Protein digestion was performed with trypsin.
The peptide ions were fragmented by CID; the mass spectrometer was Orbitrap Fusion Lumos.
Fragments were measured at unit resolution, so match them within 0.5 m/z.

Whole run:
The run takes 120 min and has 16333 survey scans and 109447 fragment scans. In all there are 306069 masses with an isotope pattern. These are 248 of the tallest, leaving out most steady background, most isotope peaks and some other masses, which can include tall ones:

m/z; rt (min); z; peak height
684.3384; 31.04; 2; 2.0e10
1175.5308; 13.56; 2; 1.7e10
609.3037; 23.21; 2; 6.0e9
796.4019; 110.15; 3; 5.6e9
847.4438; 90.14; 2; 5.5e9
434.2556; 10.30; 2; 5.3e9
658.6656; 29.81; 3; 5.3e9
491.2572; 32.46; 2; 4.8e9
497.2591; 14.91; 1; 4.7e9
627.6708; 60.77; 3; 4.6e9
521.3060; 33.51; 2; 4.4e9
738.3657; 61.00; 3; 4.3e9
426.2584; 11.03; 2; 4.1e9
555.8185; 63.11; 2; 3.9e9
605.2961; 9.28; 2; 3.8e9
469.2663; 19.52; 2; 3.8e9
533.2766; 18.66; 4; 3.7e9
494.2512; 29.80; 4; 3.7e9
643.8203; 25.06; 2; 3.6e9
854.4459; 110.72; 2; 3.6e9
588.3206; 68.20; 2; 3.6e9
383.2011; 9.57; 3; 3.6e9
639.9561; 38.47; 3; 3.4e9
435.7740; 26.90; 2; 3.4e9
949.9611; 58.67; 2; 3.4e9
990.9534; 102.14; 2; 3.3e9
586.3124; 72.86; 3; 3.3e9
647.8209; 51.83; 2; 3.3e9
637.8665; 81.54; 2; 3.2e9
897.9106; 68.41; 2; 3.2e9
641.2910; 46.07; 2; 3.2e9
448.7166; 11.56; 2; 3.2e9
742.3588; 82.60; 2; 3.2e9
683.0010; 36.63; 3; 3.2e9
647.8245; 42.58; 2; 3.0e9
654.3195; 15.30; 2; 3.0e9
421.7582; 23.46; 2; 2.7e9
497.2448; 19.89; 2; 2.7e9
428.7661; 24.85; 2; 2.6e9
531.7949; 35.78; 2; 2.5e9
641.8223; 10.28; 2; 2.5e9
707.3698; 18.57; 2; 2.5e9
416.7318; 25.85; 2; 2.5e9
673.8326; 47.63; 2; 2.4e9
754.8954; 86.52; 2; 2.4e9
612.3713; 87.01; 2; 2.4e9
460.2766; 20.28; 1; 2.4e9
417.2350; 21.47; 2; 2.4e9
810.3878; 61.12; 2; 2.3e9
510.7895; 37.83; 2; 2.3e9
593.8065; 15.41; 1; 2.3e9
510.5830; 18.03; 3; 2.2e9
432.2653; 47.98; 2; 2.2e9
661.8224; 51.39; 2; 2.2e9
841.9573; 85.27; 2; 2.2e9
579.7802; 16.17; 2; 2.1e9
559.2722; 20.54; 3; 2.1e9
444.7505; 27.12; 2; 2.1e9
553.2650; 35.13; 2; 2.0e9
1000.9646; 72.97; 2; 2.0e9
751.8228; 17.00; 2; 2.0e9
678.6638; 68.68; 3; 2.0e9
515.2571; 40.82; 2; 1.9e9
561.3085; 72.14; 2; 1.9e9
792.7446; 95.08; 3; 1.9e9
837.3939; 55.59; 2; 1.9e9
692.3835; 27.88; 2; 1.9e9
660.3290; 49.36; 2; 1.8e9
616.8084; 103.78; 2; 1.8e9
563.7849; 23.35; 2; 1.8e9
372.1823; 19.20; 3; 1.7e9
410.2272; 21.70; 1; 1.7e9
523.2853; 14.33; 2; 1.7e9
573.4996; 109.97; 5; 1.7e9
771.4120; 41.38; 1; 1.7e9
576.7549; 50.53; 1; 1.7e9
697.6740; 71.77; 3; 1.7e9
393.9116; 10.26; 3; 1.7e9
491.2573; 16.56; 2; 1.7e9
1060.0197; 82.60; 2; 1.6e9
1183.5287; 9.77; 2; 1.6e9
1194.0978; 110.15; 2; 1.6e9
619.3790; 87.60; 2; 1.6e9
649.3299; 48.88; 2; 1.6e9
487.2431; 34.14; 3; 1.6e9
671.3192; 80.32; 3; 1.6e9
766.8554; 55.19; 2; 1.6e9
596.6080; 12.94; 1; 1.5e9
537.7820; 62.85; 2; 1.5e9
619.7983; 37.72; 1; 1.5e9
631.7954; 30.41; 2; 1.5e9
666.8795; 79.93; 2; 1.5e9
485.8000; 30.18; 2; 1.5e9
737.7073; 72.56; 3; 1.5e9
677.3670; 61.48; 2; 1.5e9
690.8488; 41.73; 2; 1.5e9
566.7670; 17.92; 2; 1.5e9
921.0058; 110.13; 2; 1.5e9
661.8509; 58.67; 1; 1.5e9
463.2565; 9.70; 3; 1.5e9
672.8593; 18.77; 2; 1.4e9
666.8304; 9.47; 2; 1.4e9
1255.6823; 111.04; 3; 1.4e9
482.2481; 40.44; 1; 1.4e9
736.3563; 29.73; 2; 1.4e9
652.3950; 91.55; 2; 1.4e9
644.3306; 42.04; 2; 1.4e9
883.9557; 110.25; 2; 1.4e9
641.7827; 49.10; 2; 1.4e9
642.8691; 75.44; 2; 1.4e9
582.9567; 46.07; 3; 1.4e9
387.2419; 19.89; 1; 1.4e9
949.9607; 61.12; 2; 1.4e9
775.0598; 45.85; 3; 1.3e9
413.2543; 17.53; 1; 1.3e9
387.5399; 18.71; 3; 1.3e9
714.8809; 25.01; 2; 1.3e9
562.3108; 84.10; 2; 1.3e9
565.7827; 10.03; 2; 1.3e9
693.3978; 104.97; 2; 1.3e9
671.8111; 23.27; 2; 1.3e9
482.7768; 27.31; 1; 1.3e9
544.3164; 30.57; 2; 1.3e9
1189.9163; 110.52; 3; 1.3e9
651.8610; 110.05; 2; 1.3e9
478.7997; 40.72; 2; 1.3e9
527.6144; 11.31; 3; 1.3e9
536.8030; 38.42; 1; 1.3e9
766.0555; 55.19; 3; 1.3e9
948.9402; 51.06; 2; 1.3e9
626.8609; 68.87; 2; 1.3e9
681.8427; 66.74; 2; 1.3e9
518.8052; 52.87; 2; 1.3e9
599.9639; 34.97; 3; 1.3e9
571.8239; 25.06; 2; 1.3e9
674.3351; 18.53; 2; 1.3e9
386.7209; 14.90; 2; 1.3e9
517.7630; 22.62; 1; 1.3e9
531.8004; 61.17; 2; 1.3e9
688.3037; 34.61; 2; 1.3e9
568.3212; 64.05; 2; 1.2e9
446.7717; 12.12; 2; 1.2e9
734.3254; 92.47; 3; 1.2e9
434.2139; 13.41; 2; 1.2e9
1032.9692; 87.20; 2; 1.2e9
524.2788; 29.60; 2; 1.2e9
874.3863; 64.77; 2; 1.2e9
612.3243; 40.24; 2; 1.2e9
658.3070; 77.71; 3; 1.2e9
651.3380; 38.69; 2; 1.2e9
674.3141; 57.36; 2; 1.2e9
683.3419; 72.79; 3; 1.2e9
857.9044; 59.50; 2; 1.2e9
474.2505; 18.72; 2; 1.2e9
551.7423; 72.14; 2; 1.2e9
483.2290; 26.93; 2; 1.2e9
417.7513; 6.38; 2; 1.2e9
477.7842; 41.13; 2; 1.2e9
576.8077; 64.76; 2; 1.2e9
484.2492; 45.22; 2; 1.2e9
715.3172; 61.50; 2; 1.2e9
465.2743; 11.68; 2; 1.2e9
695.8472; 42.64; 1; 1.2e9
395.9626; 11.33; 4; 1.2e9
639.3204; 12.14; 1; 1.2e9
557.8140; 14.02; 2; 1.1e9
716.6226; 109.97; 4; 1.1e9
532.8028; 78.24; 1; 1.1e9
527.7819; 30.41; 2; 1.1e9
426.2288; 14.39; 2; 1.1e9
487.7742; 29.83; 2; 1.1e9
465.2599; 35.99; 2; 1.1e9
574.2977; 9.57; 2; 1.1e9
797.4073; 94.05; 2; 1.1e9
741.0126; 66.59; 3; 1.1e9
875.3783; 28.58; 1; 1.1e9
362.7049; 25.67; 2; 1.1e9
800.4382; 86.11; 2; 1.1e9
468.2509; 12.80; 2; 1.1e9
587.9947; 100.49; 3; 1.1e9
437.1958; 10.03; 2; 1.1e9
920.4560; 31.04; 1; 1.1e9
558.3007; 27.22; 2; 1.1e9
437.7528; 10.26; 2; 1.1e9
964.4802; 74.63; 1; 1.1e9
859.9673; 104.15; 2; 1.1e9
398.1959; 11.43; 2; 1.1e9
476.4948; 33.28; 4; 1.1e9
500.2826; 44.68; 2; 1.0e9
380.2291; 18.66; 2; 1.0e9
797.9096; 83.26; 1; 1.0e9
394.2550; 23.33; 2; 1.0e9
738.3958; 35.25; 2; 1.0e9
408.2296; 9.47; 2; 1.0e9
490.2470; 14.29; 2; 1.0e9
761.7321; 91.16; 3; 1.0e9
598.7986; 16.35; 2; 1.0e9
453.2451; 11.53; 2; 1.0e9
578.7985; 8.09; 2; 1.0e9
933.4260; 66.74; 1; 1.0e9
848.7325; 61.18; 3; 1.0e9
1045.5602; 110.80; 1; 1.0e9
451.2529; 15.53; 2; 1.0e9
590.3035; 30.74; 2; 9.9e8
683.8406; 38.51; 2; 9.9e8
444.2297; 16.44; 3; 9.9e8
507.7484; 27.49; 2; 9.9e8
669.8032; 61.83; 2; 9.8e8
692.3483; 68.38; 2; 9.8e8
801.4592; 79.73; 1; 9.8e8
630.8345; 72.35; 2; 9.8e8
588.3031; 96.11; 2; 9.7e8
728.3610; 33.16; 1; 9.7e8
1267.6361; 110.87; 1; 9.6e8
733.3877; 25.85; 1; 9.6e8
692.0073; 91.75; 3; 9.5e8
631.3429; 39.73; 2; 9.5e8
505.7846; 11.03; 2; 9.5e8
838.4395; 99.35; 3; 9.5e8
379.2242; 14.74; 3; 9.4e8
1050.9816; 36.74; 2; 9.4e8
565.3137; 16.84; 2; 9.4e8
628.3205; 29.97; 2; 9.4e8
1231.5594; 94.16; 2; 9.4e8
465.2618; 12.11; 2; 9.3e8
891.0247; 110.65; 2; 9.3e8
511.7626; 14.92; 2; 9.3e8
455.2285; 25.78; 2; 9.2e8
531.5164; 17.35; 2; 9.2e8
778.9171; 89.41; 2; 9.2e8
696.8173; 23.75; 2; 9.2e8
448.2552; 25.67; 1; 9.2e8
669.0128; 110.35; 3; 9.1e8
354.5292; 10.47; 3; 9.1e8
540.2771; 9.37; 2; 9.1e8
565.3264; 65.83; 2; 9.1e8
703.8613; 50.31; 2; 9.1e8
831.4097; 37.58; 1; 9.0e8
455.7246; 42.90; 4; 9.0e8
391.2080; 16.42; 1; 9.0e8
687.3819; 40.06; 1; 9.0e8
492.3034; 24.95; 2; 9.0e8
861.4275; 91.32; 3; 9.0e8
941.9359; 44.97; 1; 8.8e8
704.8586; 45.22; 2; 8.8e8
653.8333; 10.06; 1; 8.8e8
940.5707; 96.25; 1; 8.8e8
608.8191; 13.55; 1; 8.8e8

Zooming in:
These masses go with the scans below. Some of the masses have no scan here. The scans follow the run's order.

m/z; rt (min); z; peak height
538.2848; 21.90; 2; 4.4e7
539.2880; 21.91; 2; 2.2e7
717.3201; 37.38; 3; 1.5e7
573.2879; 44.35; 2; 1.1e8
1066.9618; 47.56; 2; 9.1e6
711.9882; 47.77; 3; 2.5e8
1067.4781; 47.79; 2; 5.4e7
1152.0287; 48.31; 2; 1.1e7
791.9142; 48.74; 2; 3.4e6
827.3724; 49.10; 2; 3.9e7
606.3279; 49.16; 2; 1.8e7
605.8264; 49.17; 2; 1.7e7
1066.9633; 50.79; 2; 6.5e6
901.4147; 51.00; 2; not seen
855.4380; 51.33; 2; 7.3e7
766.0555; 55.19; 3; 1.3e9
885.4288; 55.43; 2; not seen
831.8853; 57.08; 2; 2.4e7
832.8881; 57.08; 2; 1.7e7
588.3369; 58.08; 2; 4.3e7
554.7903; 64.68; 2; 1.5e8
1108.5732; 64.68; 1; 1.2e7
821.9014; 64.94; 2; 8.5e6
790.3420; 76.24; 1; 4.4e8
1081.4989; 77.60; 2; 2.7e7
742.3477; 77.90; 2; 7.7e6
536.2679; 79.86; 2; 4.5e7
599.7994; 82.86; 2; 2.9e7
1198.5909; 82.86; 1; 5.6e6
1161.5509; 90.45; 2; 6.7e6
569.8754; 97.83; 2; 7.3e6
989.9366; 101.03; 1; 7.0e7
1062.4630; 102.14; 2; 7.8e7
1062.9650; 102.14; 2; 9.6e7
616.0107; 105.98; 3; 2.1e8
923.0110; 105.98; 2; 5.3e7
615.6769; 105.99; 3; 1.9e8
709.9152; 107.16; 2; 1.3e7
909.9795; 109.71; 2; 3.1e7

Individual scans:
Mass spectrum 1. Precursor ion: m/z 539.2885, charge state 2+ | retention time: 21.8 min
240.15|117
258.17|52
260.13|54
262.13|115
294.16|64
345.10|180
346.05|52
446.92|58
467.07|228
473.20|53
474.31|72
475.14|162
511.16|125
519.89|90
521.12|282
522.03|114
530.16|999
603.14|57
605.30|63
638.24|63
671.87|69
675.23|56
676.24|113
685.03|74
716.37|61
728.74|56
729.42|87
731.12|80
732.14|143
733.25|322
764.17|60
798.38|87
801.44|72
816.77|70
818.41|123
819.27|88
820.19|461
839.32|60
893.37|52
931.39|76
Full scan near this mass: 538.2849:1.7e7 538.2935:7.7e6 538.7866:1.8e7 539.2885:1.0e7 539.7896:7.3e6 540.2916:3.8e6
Interpreted peaks:
ion	m/z
precursor-NH3 2+	530.16
b4	345.10
y8	818.41
b3-H2O	240.15
y2	262.13
y9	931.39
y8-NH3	801.44
y4	474.31
b6	473.20
b3	258.17
Plausible peptides:
#1 GSISGAELVDK at M+2: 99%

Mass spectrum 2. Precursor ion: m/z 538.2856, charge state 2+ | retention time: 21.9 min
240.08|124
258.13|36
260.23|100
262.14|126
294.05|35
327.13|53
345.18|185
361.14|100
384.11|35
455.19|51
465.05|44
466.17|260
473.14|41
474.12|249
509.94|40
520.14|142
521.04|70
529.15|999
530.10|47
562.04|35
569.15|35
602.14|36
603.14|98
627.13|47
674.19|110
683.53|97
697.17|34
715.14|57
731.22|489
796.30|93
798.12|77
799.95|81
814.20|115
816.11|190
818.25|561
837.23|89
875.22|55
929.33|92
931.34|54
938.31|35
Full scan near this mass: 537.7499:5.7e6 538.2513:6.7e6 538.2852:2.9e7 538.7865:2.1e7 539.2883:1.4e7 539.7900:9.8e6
Interpreted peaks:
ion	m/z
precursor-H2O 2+	529.15
y8	818.25
y7	731.22
y9 2+	466.17
y4	474.12
b4	345.18
y2	262.14
b3-H2O	240.08
b9	814.20
y6	674.19
y3	361.14
y5	603.14
b9-H2O	796.30
b10	929.33
b8	715.14
y9	931.34
b4-H2O	327.13
b6-H2O	455.19
b6	473.14
b7	602.14
b3	258.13
b5-H2O	384.11
b8-H2O	697.17
Plausible peptides:
#1 GSISGAELVDK: 99%

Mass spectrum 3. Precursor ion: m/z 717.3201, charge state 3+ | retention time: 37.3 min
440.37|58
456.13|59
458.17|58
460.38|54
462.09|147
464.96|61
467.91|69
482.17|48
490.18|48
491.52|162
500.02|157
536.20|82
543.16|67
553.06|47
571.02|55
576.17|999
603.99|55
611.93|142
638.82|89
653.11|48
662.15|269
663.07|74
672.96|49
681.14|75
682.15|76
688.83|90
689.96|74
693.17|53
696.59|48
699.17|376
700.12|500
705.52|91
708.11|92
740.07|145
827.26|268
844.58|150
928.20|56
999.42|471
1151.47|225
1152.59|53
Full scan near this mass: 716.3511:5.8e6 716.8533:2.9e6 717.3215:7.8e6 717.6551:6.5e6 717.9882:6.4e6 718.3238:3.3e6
Interpreted peaks:
ion	m/z
y10 2+	576.17
b9	999.42
b12 2+	662.15
y7	827.26
y10	1151.47
b9-H2O 2+ or b9-NH3 2+	491.52
b9 2+	500.02
b15 2+	844.58
y4	462.09
y6	740.07
y11 2+	611.93
b13 2+	705.52
b4	456.13
b8	928.20
y10 isotope	1152.59
Plausible peptides:
#1 HNGM(ox)VNQMAPQVSYDPSMK: 50%
#2 HNGMVNQM(ox)APQVSYDPSMK: 40%
Localization is not certain.

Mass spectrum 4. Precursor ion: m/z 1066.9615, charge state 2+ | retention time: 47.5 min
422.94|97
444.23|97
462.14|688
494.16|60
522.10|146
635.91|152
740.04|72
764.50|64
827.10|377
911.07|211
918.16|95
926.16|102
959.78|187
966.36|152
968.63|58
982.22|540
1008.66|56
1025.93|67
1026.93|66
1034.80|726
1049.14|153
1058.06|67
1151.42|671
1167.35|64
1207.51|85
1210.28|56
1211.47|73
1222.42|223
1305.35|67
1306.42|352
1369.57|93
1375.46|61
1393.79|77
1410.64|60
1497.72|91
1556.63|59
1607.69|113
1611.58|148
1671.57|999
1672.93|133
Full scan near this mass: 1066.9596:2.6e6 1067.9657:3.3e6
Interpreted peaks:
ion	m/z
b15	1671.57
y4	462.14
y10	1151.42
b9	982.22
y7	827.10
b12	1306.42
y11	1222.42
b8	911.07
b6	635.91
y14	1611.58
b5	522.10
y8	926.16
b4	422.94
y4-H2O	444.23
y12	1369.57
y13	1497.72
b11	1207.51
y6	740.04
precursor-H2O 2+	1058.06
b13-H2O	1375.46
a5	494.16
b14	1556.63
Plausible peptides:
#1 HN(-nh3)GMVNQM(ox)APQVSYDPSMK: 70%

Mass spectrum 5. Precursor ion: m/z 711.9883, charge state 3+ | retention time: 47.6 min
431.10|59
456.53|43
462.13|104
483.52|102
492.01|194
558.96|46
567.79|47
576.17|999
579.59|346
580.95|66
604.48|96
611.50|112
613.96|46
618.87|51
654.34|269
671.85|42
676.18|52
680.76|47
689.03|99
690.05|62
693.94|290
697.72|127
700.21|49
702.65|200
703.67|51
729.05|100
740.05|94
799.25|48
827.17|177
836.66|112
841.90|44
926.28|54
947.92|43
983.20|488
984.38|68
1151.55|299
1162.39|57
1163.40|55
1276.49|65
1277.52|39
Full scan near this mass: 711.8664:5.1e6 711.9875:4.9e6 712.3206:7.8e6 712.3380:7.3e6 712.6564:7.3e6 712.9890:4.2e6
Interpreted peaks:
ion	m/z
y10 2+	576.17
b9	983.20
y10	1151.55
b12 2+	654.34
b9 2+	492.01
y7	827.17
b13 2+	697.72
b15 2+	836.66
y11 2+	611.50
y4	462.13
b9-NH3 2+ or b9-H2O 2+	483.52
b13-H2O 2+ or b13-NH3 2+	689.03
b11 2+	604.48
y6	740.05
b9 isotope	984.38
y8	926.28
b8 2+	456.53
Plausible peptides:
#1 HNGMVNQMAPQVSYDPSMK: 90%

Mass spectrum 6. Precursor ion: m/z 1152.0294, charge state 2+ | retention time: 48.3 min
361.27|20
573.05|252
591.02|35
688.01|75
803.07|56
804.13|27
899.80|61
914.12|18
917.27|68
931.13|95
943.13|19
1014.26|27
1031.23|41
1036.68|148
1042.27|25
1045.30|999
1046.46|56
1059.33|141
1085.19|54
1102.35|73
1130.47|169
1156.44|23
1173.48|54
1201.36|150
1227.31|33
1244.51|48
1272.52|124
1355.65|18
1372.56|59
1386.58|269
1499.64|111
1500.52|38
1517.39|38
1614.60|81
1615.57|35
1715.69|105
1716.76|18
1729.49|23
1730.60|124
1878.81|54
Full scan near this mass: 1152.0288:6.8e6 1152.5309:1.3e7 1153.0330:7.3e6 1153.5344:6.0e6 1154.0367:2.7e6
Interpreted peaks:
ion	m/z
y19 2+	1045.30
y13	1386.58
y5	573.05
y10	1130.47
y11	1201.36
y19-H2O 2+	1036.68
y9	1059.33
b16	1730.60
y12	1272.52
y14	1499.64
y16	1715.69
y8	931.13
y15	1614.60
y6	688.01
b10	1102.35
b8	917.27
b13	1372.56
y7	803.07
b11	1173.48
y17	1878.81
b10-NH3	1085.19
b12	1244.51
b9	1031.23
b12-NH3	1227.31
b9-NH3	1014.26
y9-NH3	1042.27
b11-NH3	1156.44
y3	361.27
y16 isotope	1716.76
y8-NH3	914.12
b13-NH3	1355.65
Plausible peptides:
#1 VNPNYTDINAAAQQDDPDSVR: 99%

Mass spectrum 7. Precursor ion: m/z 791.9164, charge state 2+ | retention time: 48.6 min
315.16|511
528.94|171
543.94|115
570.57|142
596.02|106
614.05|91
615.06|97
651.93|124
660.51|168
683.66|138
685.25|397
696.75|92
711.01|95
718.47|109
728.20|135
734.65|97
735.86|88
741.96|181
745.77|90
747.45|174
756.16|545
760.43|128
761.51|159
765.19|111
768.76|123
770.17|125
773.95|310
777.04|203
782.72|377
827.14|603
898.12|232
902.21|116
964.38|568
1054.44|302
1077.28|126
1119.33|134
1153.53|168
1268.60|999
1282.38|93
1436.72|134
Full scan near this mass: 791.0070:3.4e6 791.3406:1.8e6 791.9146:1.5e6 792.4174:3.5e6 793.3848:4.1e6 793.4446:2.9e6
Interpreted peaks:
ion	m/z
b12	1268.60
y9 or b7	827.14
y10	964.38
b6 or y8	756.16
y3	315.16
y7	685.25
precursor-H2O 2+	782.72
b10	1054.44
b8	898.12
y5	528.94
b11	1153.53
a6	728.20
b14	1436.72
y11	1077.28
y12 2+	596.02
Plausible peptides:
#1 VYENLHAAGVVDPAK: 99%

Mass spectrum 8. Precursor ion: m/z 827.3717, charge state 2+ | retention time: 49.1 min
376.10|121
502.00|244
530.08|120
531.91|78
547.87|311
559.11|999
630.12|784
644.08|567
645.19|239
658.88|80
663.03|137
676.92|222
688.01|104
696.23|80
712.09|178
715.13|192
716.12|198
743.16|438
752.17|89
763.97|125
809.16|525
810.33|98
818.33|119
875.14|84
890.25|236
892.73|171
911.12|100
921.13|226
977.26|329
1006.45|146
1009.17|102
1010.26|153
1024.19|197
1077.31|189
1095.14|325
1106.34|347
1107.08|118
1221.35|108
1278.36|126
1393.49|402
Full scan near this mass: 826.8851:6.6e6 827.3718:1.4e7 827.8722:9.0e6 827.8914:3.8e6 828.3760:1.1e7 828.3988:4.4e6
Interpreted peaks:
ion	m/z
y5	559.11
y6	630.12
y7	743.16
y13	1393.49
y10	1106.34
y9	977.26
b10	1095.14
b5	547.87
y4	502.00
y8	890.25
b6	676.92
b9	1024.19
b10-H2O	1077.31
y12	1278.36
b7	763.97
b3	376.10
b5-H2O	530.08
precursor-H2O 2+	818.33
y11	1221.35
b8	911.12
b6-H2O	658.88
Plausible peptides:
#1 PYDGDESFLAGPTER: 99%

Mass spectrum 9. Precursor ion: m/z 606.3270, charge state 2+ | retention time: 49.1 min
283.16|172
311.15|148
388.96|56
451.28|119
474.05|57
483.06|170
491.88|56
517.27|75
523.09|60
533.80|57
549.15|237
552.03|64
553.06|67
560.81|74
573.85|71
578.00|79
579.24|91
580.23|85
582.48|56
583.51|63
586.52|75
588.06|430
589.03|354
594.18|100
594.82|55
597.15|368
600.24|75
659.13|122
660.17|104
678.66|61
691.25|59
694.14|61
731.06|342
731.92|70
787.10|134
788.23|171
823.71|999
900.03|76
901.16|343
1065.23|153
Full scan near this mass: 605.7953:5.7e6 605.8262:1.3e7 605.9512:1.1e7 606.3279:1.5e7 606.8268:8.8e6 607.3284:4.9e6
Interpreted peaks:
ion	m/z
y5	588.06
a2	283.16
b2	311.15
y7	787.10
y6	659.13
y4	517.27
b4	552.03
b6	694.14
y3	388.96
Plausible peptides:
#1 YFIQAAQELK at M+1: 98%

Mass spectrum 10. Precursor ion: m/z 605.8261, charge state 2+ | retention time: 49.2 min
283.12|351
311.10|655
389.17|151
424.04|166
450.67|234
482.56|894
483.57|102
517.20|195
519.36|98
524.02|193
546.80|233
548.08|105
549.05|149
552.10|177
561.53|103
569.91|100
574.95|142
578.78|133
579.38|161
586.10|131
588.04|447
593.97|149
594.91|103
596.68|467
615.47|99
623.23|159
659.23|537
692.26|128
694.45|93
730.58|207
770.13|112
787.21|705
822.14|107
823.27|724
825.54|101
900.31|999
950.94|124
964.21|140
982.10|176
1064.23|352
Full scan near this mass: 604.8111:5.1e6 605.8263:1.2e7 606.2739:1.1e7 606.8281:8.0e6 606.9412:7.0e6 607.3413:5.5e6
Interpreted peaks:
ion	m/z
y8	900.31
y7	787.21
b2	311.10
y6	659.23
precursor-H2O 2+	596.68
y5	588.04
b9	1064.23
a2	283.12
y8 2+	450.67
y4	517.20
a4 or y9 2+	524.02
b4	552.10
b3	424.04
b5	623.23
y3	389.17
b7	822.14
Plausible peptides:
#1 YFIQAAQELK: 99%

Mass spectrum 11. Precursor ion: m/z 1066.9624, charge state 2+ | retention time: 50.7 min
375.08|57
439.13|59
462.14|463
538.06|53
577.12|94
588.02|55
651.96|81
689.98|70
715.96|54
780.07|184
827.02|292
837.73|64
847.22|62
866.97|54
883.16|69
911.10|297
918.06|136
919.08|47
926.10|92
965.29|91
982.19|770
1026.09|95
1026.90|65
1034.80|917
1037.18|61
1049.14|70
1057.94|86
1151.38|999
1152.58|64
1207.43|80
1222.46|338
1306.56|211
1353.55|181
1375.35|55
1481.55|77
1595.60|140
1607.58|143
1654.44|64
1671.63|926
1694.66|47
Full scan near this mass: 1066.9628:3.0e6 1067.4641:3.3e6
Compared with scan 5, this peptide measures about 1.03 Da lighter. Recurring here: scan 5's y4, y7, y8 and y10.
Interpreted peaks:
ion	m/z
y10	1151.38
b15	1671.63
b9	982.19
y4	462.14
y11	1222.46
b8	911.10
y7	827.02
b12	1306.56
b7	780.07
y12	1353.55
y14	1595.60
y5	577.12
y8	926.10
b9-NH3	965.29
precursor-H2O 2+	1057.94
b6	651.96
b11	1207.43
y13	1481.55
a8	883.16
b15-NH3	1654.44
b4	439.13
b13-H2O	1375.35
b5	538.06
y15	1694.66
Plausible peptides:
#1 HN(-nh3)GM(ox)VNQMAPQVSYDPSMK: 70%

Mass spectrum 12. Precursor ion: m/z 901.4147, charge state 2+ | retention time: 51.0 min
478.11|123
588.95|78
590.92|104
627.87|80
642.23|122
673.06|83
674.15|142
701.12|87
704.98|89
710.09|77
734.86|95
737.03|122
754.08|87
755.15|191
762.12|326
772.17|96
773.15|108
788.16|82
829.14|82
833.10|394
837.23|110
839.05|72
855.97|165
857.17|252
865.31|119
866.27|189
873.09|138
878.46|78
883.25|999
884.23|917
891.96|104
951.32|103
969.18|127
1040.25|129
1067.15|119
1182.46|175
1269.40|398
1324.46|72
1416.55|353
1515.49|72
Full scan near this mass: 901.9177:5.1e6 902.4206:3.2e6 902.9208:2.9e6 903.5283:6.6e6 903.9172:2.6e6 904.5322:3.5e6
Interpreted peaks:
ion	m/z
y12	1269.40
y8	833.10
y13	1416.55
y7	762.12
y11	1182.46
b10	1040.25
b9	969.18
y4	478.11
y10	1067.15
precursor-H2O 2+	891.96
y5	590.92
b9-H2O	951.32
y6	704.98
y14	1515.49
b13	1324.46
Plausible peptides:
#1 TGQVFSDYAAGNLDTDK: 99%

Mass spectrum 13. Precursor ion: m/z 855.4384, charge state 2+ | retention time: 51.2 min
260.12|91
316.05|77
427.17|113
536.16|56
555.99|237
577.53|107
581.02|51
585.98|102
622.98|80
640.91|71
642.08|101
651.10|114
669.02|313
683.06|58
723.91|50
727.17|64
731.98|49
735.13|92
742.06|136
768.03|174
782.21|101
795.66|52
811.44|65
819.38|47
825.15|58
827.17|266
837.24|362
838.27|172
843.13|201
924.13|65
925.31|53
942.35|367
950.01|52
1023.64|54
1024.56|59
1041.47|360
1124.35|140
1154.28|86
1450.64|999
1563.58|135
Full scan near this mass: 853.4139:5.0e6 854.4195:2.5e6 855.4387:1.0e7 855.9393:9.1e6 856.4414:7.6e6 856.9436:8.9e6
Interpreted peaks:
ion	m/z
b13	1450.64
y8	942.35
y9	1041.47
b6	669.02
b5	555.99
y7	843.13
b7	768.03
b10	1124.35
y6	742.06
b14	1563.58
b6-H2O	651.10
b4	427.17
y10 2+	577.53
y5	585.98
b14 2+	782.21
y11 2+	642.08
y13 2+	735.13
y2	260.12
y10	1154.28
a6	640.91
y9-NH3	1024.56
y7-H2O	825.15
Plausible peptides:
#1 (pyro)-QEGEEIVVTRPNDLK: 99%

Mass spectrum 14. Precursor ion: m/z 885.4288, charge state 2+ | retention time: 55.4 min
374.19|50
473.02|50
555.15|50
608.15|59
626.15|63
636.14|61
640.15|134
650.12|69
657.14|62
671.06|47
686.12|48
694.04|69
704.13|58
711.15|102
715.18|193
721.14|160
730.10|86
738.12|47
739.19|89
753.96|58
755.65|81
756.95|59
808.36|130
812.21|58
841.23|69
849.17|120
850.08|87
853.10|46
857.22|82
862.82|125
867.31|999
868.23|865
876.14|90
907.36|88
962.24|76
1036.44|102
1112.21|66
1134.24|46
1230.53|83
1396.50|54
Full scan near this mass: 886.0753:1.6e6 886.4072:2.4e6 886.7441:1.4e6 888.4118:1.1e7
Interpreted peaks:
ion	m/z
b11-H2O 2+	640.15
y7	808.36
y9	1036.44
precursor-H2O 2+	876.14
y8	907.36
y13 2+	730.10
y11	1230.53
b13 2+	755.65
b8	962.24
y5	636.14
b12	1396.50
y3	374.19
b10	1134.24
Plausible peptides:
#1 YFNDGHEVTAYVNLK: 99%

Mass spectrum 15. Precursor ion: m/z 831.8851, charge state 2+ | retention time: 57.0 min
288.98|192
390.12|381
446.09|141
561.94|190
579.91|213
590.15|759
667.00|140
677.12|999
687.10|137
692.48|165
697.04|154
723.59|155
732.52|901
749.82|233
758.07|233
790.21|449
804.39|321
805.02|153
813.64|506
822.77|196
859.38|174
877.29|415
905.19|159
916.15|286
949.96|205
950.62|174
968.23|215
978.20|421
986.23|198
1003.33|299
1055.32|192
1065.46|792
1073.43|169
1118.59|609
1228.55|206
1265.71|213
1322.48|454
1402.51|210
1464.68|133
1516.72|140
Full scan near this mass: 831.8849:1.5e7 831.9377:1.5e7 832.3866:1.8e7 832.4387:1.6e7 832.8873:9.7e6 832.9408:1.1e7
Interpreted peaks:
ion	m/z
y7	677.12
y11	1065.46
y6	590.15
y8	790.21
y10	978.20
y9	877.29
y4	390.12
a7	758.07
b9-H2O	968.23
b5-H2O	579.91
y14	1402.51
y12	1228.55
b9	986.23
precursor-H2O 2+	822.77
b10-H2O	1055.32
y3	288.98
y9-H2O	859.38
b10	1073.43
b6-H2O	667.00
Plausible peptides:
#1 EMSSYSTSLSSLTGGR: 99%

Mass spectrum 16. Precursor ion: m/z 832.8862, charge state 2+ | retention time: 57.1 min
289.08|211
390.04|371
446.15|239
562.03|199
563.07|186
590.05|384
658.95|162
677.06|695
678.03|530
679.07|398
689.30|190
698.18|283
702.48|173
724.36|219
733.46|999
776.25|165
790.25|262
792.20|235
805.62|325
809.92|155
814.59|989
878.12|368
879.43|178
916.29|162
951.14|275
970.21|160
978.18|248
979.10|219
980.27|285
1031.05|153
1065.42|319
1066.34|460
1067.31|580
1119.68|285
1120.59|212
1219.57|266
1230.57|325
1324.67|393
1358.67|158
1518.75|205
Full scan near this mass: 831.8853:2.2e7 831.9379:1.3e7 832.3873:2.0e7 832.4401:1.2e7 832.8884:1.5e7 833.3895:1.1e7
Interpreted peaks:
ion	m/z
y7	677.06
y6	590.05
y4	390.04
y11	1065.42
y8	790.25
y10	978.18
y3	289.08
Plausible peptides:
#1 EMSSYSTSLSSLTGGR at M+2: 80%

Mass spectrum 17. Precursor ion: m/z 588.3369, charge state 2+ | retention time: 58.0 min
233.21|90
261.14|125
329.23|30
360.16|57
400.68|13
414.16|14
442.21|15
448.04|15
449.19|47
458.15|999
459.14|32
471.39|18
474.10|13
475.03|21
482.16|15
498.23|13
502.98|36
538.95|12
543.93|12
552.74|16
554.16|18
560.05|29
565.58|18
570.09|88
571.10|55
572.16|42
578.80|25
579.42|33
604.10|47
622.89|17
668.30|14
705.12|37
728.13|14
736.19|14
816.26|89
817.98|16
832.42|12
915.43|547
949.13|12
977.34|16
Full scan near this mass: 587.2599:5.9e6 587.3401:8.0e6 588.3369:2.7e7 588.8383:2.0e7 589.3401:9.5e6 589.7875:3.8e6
Interpreted peaks:
ion	m/z
y9 2+	458.15
y9	915.43
b2	261.14
a2	233.21
y6	604.10
y9-H2O 2+	449.19
y7	705.12
Plausible peptides:
#1 FLPLTGVTAEK: 99%

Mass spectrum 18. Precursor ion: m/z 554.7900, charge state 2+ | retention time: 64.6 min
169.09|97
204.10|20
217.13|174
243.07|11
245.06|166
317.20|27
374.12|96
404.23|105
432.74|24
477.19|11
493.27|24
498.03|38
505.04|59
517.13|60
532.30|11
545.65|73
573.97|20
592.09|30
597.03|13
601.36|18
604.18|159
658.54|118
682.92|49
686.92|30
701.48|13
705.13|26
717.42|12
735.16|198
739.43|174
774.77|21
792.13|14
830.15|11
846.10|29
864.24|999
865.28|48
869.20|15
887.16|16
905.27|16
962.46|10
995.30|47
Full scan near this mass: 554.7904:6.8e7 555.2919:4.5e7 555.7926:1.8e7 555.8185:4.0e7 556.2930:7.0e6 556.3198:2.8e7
Interpreted peaks:
ion	m/z
y8	864.24
y7	735.16
a2	217.13
b2	245.06
y6	604.18
y4	404.23
b3	374.12
precursor-H2O 2+	545.65
y5	517.13
b4	505.04
y8 isotope	865.28
y9	995.30
y9 2+	498.03
b5	592.09
y3	317.20
b6	705.13
y8 2+	432.74
y2	204.10
b8	905.27
Plausible peptides:
#1 LMEMSISLGK: 99%

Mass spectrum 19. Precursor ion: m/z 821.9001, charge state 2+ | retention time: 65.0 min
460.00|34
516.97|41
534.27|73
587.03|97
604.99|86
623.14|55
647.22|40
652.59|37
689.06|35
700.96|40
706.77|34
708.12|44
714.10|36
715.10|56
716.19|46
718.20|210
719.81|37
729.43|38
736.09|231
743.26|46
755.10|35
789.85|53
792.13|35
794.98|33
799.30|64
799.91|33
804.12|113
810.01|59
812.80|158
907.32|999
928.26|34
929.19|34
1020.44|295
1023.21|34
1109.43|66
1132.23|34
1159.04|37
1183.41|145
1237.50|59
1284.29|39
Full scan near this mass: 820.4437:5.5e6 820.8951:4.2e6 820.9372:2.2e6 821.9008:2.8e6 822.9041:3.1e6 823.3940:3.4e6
Interpreted peaks:
ion	m/z
y8	907.32
y9	1020.44
b7	736.09
b7-H2O	718.20
precursor-H2O 2+	812.80
y10	1183.41
b6-H2O	604.99
y5	534.27
b10	1109.43
b11	1237.50
b6	623.14
y6	647.22
b5	460.00
Plausible peptides:
#1 SVGDTYLPYIQGDSK: 99%

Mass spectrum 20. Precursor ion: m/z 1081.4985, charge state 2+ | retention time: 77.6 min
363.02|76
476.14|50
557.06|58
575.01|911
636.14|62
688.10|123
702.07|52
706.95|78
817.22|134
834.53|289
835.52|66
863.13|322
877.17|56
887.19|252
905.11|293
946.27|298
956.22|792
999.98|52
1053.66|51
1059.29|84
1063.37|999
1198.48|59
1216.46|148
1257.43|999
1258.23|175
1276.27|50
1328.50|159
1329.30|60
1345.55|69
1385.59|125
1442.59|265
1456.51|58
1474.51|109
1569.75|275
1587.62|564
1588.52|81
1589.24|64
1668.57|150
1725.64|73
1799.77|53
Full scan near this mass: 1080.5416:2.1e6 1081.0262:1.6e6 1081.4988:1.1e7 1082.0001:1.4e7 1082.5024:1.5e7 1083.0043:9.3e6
Interpreted peaks:
ion	m/z
y11	1257.43
y5	575.01
y18 2+	956.22
b15	1587.62
y17 2+	863.13
y8	946.27
b9	905.11
y14	1442.59
b9-H2O	887.19
y11 isotope	1258.23
y12	1328.50
y16	1668.57
b12	1216.46
y7	817.22
y13	1385.59
y6	688.10
b14	1474.51
y9	1059.29
b15 isotope	1588.52
y3	363.02
y17	1725.64
b13	1345.55
b12-H2O	1198.48
y5-H2O	557.06
b14-H2O	1456.51
a9	877.17
b17	1799.77
b6-H2O	702.07
y19 2+	999.98
b4-H2O	476.14
Plausible peptides:
#1 YSWGPEGGAPTIEEIPDSEK: 99%

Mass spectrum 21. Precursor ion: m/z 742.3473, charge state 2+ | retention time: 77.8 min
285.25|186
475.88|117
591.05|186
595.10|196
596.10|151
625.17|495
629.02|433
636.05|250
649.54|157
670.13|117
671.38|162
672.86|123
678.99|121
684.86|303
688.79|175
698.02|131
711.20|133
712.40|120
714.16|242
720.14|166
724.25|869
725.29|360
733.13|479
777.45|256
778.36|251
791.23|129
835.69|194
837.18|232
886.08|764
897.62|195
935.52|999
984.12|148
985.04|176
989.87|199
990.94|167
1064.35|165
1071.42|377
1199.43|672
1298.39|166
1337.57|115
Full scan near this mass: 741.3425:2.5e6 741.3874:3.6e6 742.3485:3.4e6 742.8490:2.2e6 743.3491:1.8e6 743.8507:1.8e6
Interpreted peaks:
ion	m/z
y9	1199.43
precursor-H2O 2+	733.13
y8	1071.42
y6	837.18
b3	285.25
y4	591.05
y5-H2O	720.14
y10	1298.39
y7	984.12
y3	475.88
b11	1337.57
Plausible peptides:
#1 NAVQSFVFDTC(nem)K: 99%

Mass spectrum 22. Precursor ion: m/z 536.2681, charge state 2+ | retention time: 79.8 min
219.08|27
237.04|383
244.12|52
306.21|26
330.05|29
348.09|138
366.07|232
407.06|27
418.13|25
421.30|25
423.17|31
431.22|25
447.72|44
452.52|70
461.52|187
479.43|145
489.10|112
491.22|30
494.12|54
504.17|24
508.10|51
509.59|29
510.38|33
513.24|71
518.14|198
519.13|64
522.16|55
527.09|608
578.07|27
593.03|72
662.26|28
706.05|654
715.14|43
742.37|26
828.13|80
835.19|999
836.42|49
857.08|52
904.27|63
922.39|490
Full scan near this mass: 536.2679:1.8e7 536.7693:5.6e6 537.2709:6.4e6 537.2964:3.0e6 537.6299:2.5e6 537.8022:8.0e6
Interpreted peaks:
ion	m/z
b7	835.19
b6	706.05
precursor-H2O 2+	527.09
b8	922.39
y2	237.04
y3	366.07
b8 2+	461.52
y4	479.43
y3-H2O	348.09
b5	593.03
b8-H2O	904.27
b4	494.12
b2	244.12
y6	715.14
y2-H2O	219.08
y5	578.07
Plausible peptides:
#1 GWIHVIESM: 99%

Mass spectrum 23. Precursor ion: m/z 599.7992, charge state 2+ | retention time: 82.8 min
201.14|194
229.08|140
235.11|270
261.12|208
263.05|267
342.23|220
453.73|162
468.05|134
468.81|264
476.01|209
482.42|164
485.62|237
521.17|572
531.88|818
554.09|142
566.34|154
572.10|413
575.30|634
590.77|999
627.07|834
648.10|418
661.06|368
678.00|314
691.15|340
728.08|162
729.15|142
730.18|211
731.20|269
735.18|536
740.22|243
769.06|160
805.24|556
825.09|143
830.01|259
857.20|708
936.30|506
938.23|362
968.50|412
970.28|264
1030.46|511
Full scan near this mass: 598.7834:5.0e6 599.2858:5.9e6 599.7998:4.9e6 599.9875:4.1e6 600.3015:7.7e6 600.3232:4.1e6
Interpreted peaks:
ion	m/z
precursor-H2O 2+	590.77
y4	521.17
y7	805.24
y8	936.30
b6-NH3	661.06
b8	938.23
y6	691.15
b6	678.00
b2	263.05
y8 2+	468.81
b7	825.09
Plausible peptides:
#1 DFMNGIFINK: 85%

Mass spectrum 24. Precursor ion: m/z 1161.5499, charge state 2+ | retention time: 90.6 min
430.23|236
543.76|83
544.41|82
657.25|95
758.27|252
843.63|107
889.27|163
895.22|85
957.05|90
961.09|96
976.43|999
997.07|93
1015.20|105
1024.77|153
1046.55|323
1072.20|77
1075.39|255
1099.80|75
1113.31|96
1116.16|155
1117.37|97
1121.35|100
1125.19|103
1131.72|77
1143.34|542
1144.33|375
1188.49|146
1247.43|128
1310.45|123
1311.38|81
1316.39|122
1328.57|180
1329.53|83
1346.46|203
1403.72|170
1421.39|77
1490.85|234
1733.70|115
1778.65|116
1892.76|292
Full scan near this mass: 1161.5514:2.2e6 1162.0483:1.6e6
Interpreted peaks:
ion	m/z
y9	976.43
b17	1892.76
y10	1075.39
y7	758.27
y4	430.23
y14	1490.85
b12	1346.46
b12-H2O	1328.57
y13	1403.72
y8	889.27
b10-H2O	1116.16
y18 2+	1024.77
y11	1188.49
b11	1247.43
y12	1316.39
b16	1778.65
y16	1733.70
y6	657.25
y5	544.41
Plausible peptides:
#1 SSVSC(nem)DQSSQLVSMTLNPVSK: 99%

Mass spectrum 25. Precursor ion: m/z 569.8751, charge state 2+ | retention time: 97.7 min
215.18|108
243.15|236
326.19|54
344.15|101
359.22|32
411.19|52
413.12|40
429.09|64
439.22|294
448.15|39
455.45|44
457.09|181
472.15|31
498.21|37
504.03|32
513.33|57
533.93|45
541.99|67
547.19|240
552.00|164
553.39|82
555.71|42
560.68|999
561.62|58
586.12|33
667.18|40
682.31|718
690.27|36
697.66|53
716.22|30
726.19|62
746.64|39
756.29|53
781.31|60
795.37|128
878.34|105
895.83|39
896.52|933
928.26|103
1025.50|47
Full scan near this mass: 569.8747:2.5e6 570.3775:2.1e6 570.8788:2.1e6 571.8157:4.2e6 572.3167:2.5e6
Interpreted peaks:
ion	m/z
precursor-H2O 2+	560.68
y8	896.52
y6	682.31
b4-H2O	439.22
b2 or y2-NH3	243.15
b4	457.09
y7	795.37
b3	344.15
a4	429.09
y9 2+	513.33
y9	1025.50
b6	667.18
y3	359.22
y4	472.15
Plausible peptides:
#1 IETIPLIVIK: 99%

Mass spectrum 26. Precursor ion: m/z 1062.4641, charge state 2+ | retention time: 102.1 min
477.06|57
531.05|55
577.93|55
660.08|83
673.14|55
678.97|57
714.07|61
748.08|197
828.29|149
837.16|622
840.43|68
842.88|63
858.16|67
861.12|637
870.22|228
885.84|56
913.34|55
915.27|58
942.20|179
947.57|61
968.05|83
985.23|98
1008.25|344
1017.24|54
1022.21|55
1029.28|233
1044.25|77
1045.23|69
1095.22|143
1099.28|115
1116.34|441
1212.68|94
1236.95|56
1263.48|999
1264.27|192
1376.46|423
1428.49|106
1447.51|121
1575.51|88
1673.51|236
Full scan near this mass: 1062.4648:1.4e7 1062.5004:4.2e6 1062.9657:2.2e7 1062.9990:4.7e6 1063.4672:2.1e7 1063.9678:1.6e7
Interpreted peaks:
ion	m/z
y12	1263.48
b8	861.12
y16 2+	837.16
y11	1116.34
y13	1376.46
b9	1008.25
y16	1673.51
y10	1029.28
b7	748.08
y9	942.20
y8	828.29
b10	1095.22
y14	1447.51
y11-NH3	1099.28
b6-NH3	660.08
y5	477.06
y17-H2O 2+	885.84
b5-NH3	531.05
Plausible peptides:
#1 GMFDPEAIFSSNSYTSEGGK: 99%

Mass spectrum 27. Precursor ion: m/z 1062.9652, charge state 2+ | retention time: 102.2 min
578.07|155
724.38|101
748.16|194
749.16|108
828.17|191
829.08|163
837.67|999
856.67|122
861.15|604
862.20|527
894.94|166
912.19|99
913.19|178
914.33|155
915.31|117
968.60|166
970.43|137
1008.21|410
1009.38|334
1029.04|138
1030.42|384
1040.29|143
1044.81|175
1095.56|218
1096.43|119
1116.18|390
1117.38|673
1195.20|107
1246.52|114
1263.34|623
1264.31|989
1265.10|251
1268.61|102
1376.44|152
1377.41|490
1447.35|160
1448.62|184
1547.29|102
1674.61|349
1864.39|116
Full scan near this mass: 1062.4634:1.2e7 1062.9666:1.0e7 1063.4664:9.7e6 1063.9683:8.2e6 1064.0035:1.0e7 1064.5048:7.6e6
Interpreted peaks:
ion	m/z
y16 2+	837.67
y12	1263.34
b8	861.15
b9	1008.21
y11	1116.18
b9 isotope	1009.38
b7	748.16
y8	828.17
y17 2+	894.94
y14	1447.35
y6	578.07
y13	1376.44
b7 isotope	749.16
y14 2+	724.38
Plausible peptides:
#1 GMFDPEAIFSSNSYTSEGGK at M+1: 90%
#2 GMFDPEAIFSSN(deam)SYTSEGGK: 10%
A deamidated peptide is hard to tell from a heavier isotope of the unmodified one.

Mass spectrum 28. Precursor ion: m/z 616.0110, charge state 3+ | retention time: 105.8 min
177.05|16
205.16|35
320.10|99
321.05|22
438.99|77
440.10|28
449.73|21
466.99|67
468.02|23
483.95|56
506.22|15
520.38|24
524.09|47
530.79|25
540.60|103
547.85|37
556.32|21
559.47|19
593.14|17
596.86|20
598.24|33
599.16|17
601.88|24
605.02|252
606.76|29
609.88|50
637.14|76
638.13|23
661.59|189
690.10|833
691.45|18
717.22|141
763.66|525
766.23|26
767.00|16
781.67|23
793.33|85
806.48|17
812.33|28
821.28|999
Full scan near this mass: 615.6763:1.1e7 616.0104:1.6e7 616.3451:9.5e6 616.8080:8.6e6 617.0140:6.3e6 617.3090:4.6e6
Interpreted peaks:
ion	m/z
y15 2+	821.28
y13 2+	690.10
y14 2+	763.66
y11 2+	605.02
y12 2+	661.59
y10 2+	540.60
b3	320.10
b6	637.14
b4	466.99
y9 2+	483.95
b5	524.09
b2	205.16
b7	766.23
b6 isotope	638.13
b4 isotope	468.02
Plausible peptides:
#1 GFDFGIEIPVKPEVVAK at M+1: 99%

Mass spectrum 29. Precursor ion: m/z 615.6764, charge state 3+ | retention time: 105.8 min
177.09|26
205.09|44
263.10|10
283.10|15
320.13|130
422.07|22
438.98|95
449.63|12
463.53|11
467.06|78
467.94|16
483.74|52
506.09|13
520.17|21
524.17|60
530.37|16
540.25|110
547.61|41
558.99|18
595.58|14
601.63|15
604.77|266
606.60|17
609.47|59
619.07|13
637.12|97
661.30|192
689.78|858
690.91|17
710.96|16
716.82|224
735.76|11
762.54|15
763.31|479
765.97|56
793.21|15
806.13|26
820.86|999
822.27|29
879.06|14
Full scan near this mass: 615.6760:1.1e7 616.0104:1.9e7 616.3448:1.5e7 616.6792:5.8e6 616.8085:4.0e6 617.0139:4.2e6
Interpreted peaks:
ion	m/z
y15 2+	820.86
y13 2+	689.78
y14 2+	763.31
y11 2+	604.77
y12 2+	661.30
b3	320.13
y10 2+	540.25
b6	637.12
a4	438.98
b4	467.06
b5	524.17
y9 2+	483.74
b2	205.09
y15 3+	547.61
a2	177.09
b4 isotope	467.94
Plausible peptides:
#1 GFDFGIEIPVKPEVVAK: 90%

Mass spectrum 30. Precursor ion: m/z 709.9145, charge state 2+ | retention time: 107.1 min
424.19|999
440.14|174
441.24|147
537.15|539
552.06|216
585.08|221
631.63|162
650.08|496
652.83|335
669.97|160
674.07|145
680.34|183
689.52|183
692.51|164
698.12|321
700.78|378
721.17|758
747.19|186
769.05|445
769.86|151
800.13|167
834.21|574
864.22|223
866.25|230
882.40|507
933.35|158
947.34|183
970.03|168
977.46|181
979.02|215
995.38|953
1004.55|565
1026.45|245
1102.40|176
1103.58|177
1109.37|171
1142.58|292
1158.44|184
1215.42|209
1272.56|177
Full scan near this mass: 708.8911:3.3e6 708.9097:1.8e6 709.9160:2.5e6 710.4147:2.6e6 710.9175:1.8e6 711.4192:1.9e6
Interpreted peaks:
ion	m/z
y3	424.19
b10	995.38
y6	721.17
y7	834.21
y9	1004.55
y4	537.15
b9	882.40
y5	650.08
b8	769.05
precursor-H2O 2+	700.78
b7	698.12
b9-H2O	864.22
b6	585.08
y10 2+	552.06
y11-NH3	1215.42
y8	947.34
b10-H2O	977.46
y10	1103.58
b12	1272.56
b11	1109.37
b8 isotope	769.86
Plausible peptides:
#1 VSEVGLIAILNYK: 99%

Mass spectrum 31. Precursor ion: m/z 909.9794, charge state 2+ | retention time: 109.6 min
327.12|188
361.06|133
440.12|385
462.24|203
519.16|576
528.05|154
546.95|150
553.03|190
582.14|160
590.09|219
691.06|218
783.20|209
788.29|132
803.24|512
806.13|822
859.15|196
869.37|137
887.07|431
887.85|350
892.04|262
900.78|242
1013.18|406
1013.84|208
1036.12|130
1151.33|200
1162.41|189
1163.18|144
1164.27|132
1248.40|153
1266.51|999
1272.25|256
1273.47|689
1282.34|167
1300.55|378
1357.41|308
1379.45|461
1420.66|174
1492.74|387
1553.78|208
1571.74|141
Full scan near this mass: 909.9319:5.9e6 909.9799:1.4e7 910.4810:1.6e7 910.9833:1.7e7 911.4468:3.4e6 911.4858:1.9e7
Interpreted peaks:
ion	m/z
y12	1266.51
y8	806.13
y5	519.16
y15 2+	803.24
y13	1379.45
b9	1013.18
y14	1492.74
b4	440.12
b12	1300.55
b13	1357.41
precursor-H2O 2+	900.78
y6	590.09
y7	691.06
b7	783.20
b15-H2O	1553.78
y4	462.24
y11	1151.33
b5	553.03
b3	327.12
b12-H2O	1282.34
y12-H2O	1248.40
b15	1571.74
y3	361.06
y8-H2O	788.29
y10	1036.12
Plausible peptides:
#1 NVILIDDMVDTAGTITK: 99%

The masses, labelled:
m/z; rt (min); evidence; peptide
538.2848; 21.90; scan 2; GSISGAELVDK
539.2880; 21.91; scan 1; GSISGAELVDK at M+2
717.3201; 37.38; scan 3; HNGM(ox)VNQMAPQVSYDPSMK (site uncertain)
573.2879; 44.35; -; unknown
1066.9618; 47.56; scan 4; HN(-nh3)GMVNQM(ox)APQVSYDPSMK (uncertain)
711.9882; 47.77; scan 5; HNGMVNQMAPQVSYDPSMK
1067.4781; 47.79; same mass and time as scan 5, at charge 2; HNGMVNQMAPQVSYDPSMK
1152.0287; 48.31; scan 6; VNPNYTDINAAAQQDDPDSVR
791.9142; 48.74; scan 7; VYENLHAAGVVDPAK
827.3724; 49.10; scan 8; PYDGDESFLAGPTER
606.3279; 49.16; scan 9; YFIQAAQELK at M+1
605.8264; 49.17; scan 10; YFIQAAQELK
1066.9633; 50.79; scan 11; HN(-nh3)GM(ox)VNQMAPQVSYDPSMK (uncertain)
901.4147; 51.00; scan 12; TGQVFSDYAAGNLDTDK
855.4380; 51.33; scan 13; (pyro)-QEGEEIVVTRPNDLK
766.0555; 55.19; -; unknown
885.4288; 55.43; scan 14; YFNDGHEVTAYVNLK
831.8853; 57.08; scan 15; EMSSYSTSLSSLTGGR
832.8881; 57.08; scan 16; EMSSYSTSLSSLTGGR at M+2 (uncertain)
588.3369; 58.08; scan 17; FLPLTGVTAEK
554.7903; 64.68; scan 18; LMEMSISLGK
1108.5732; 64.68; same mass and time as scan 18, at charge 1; LMEMSISLGK
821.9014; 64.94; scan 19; SVGDTYLPYIQGDSK
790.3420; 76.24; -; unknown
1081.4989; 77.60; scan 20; YSWGPEGGAPTIEEIPDSEK
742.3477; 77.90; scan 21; NAVQSFVFDTC(nem)K
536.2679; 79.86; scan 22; GWIHVIESM
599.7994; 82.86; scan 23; DFMNGIFINK
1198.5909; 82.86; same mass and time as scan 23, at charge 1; DFMNGIFINK
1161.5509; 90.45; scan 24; SSVSC(nem)DQSSQLVSMTLNPVSK
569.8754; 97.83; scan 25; IETIPLIVIK
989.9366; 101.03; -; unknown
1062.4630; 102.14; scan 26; GMFDPEAIFSSNSYTSEGGK
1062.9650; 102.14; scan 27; GMFDPEAIFSSNSYTSEGGK at M+1
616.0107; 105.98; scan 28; GFDFGIEIPVKPEVVAK at M+1
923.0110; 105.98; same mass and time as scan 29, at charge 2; GFDFGIEIPVKPEVVAK
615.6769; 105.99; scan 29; GFDFGIEIPVKPEVVAK
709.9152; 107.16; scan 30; VSEVGLIAILNYK
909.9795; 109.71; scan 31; NVILIDDMVDTAGTITK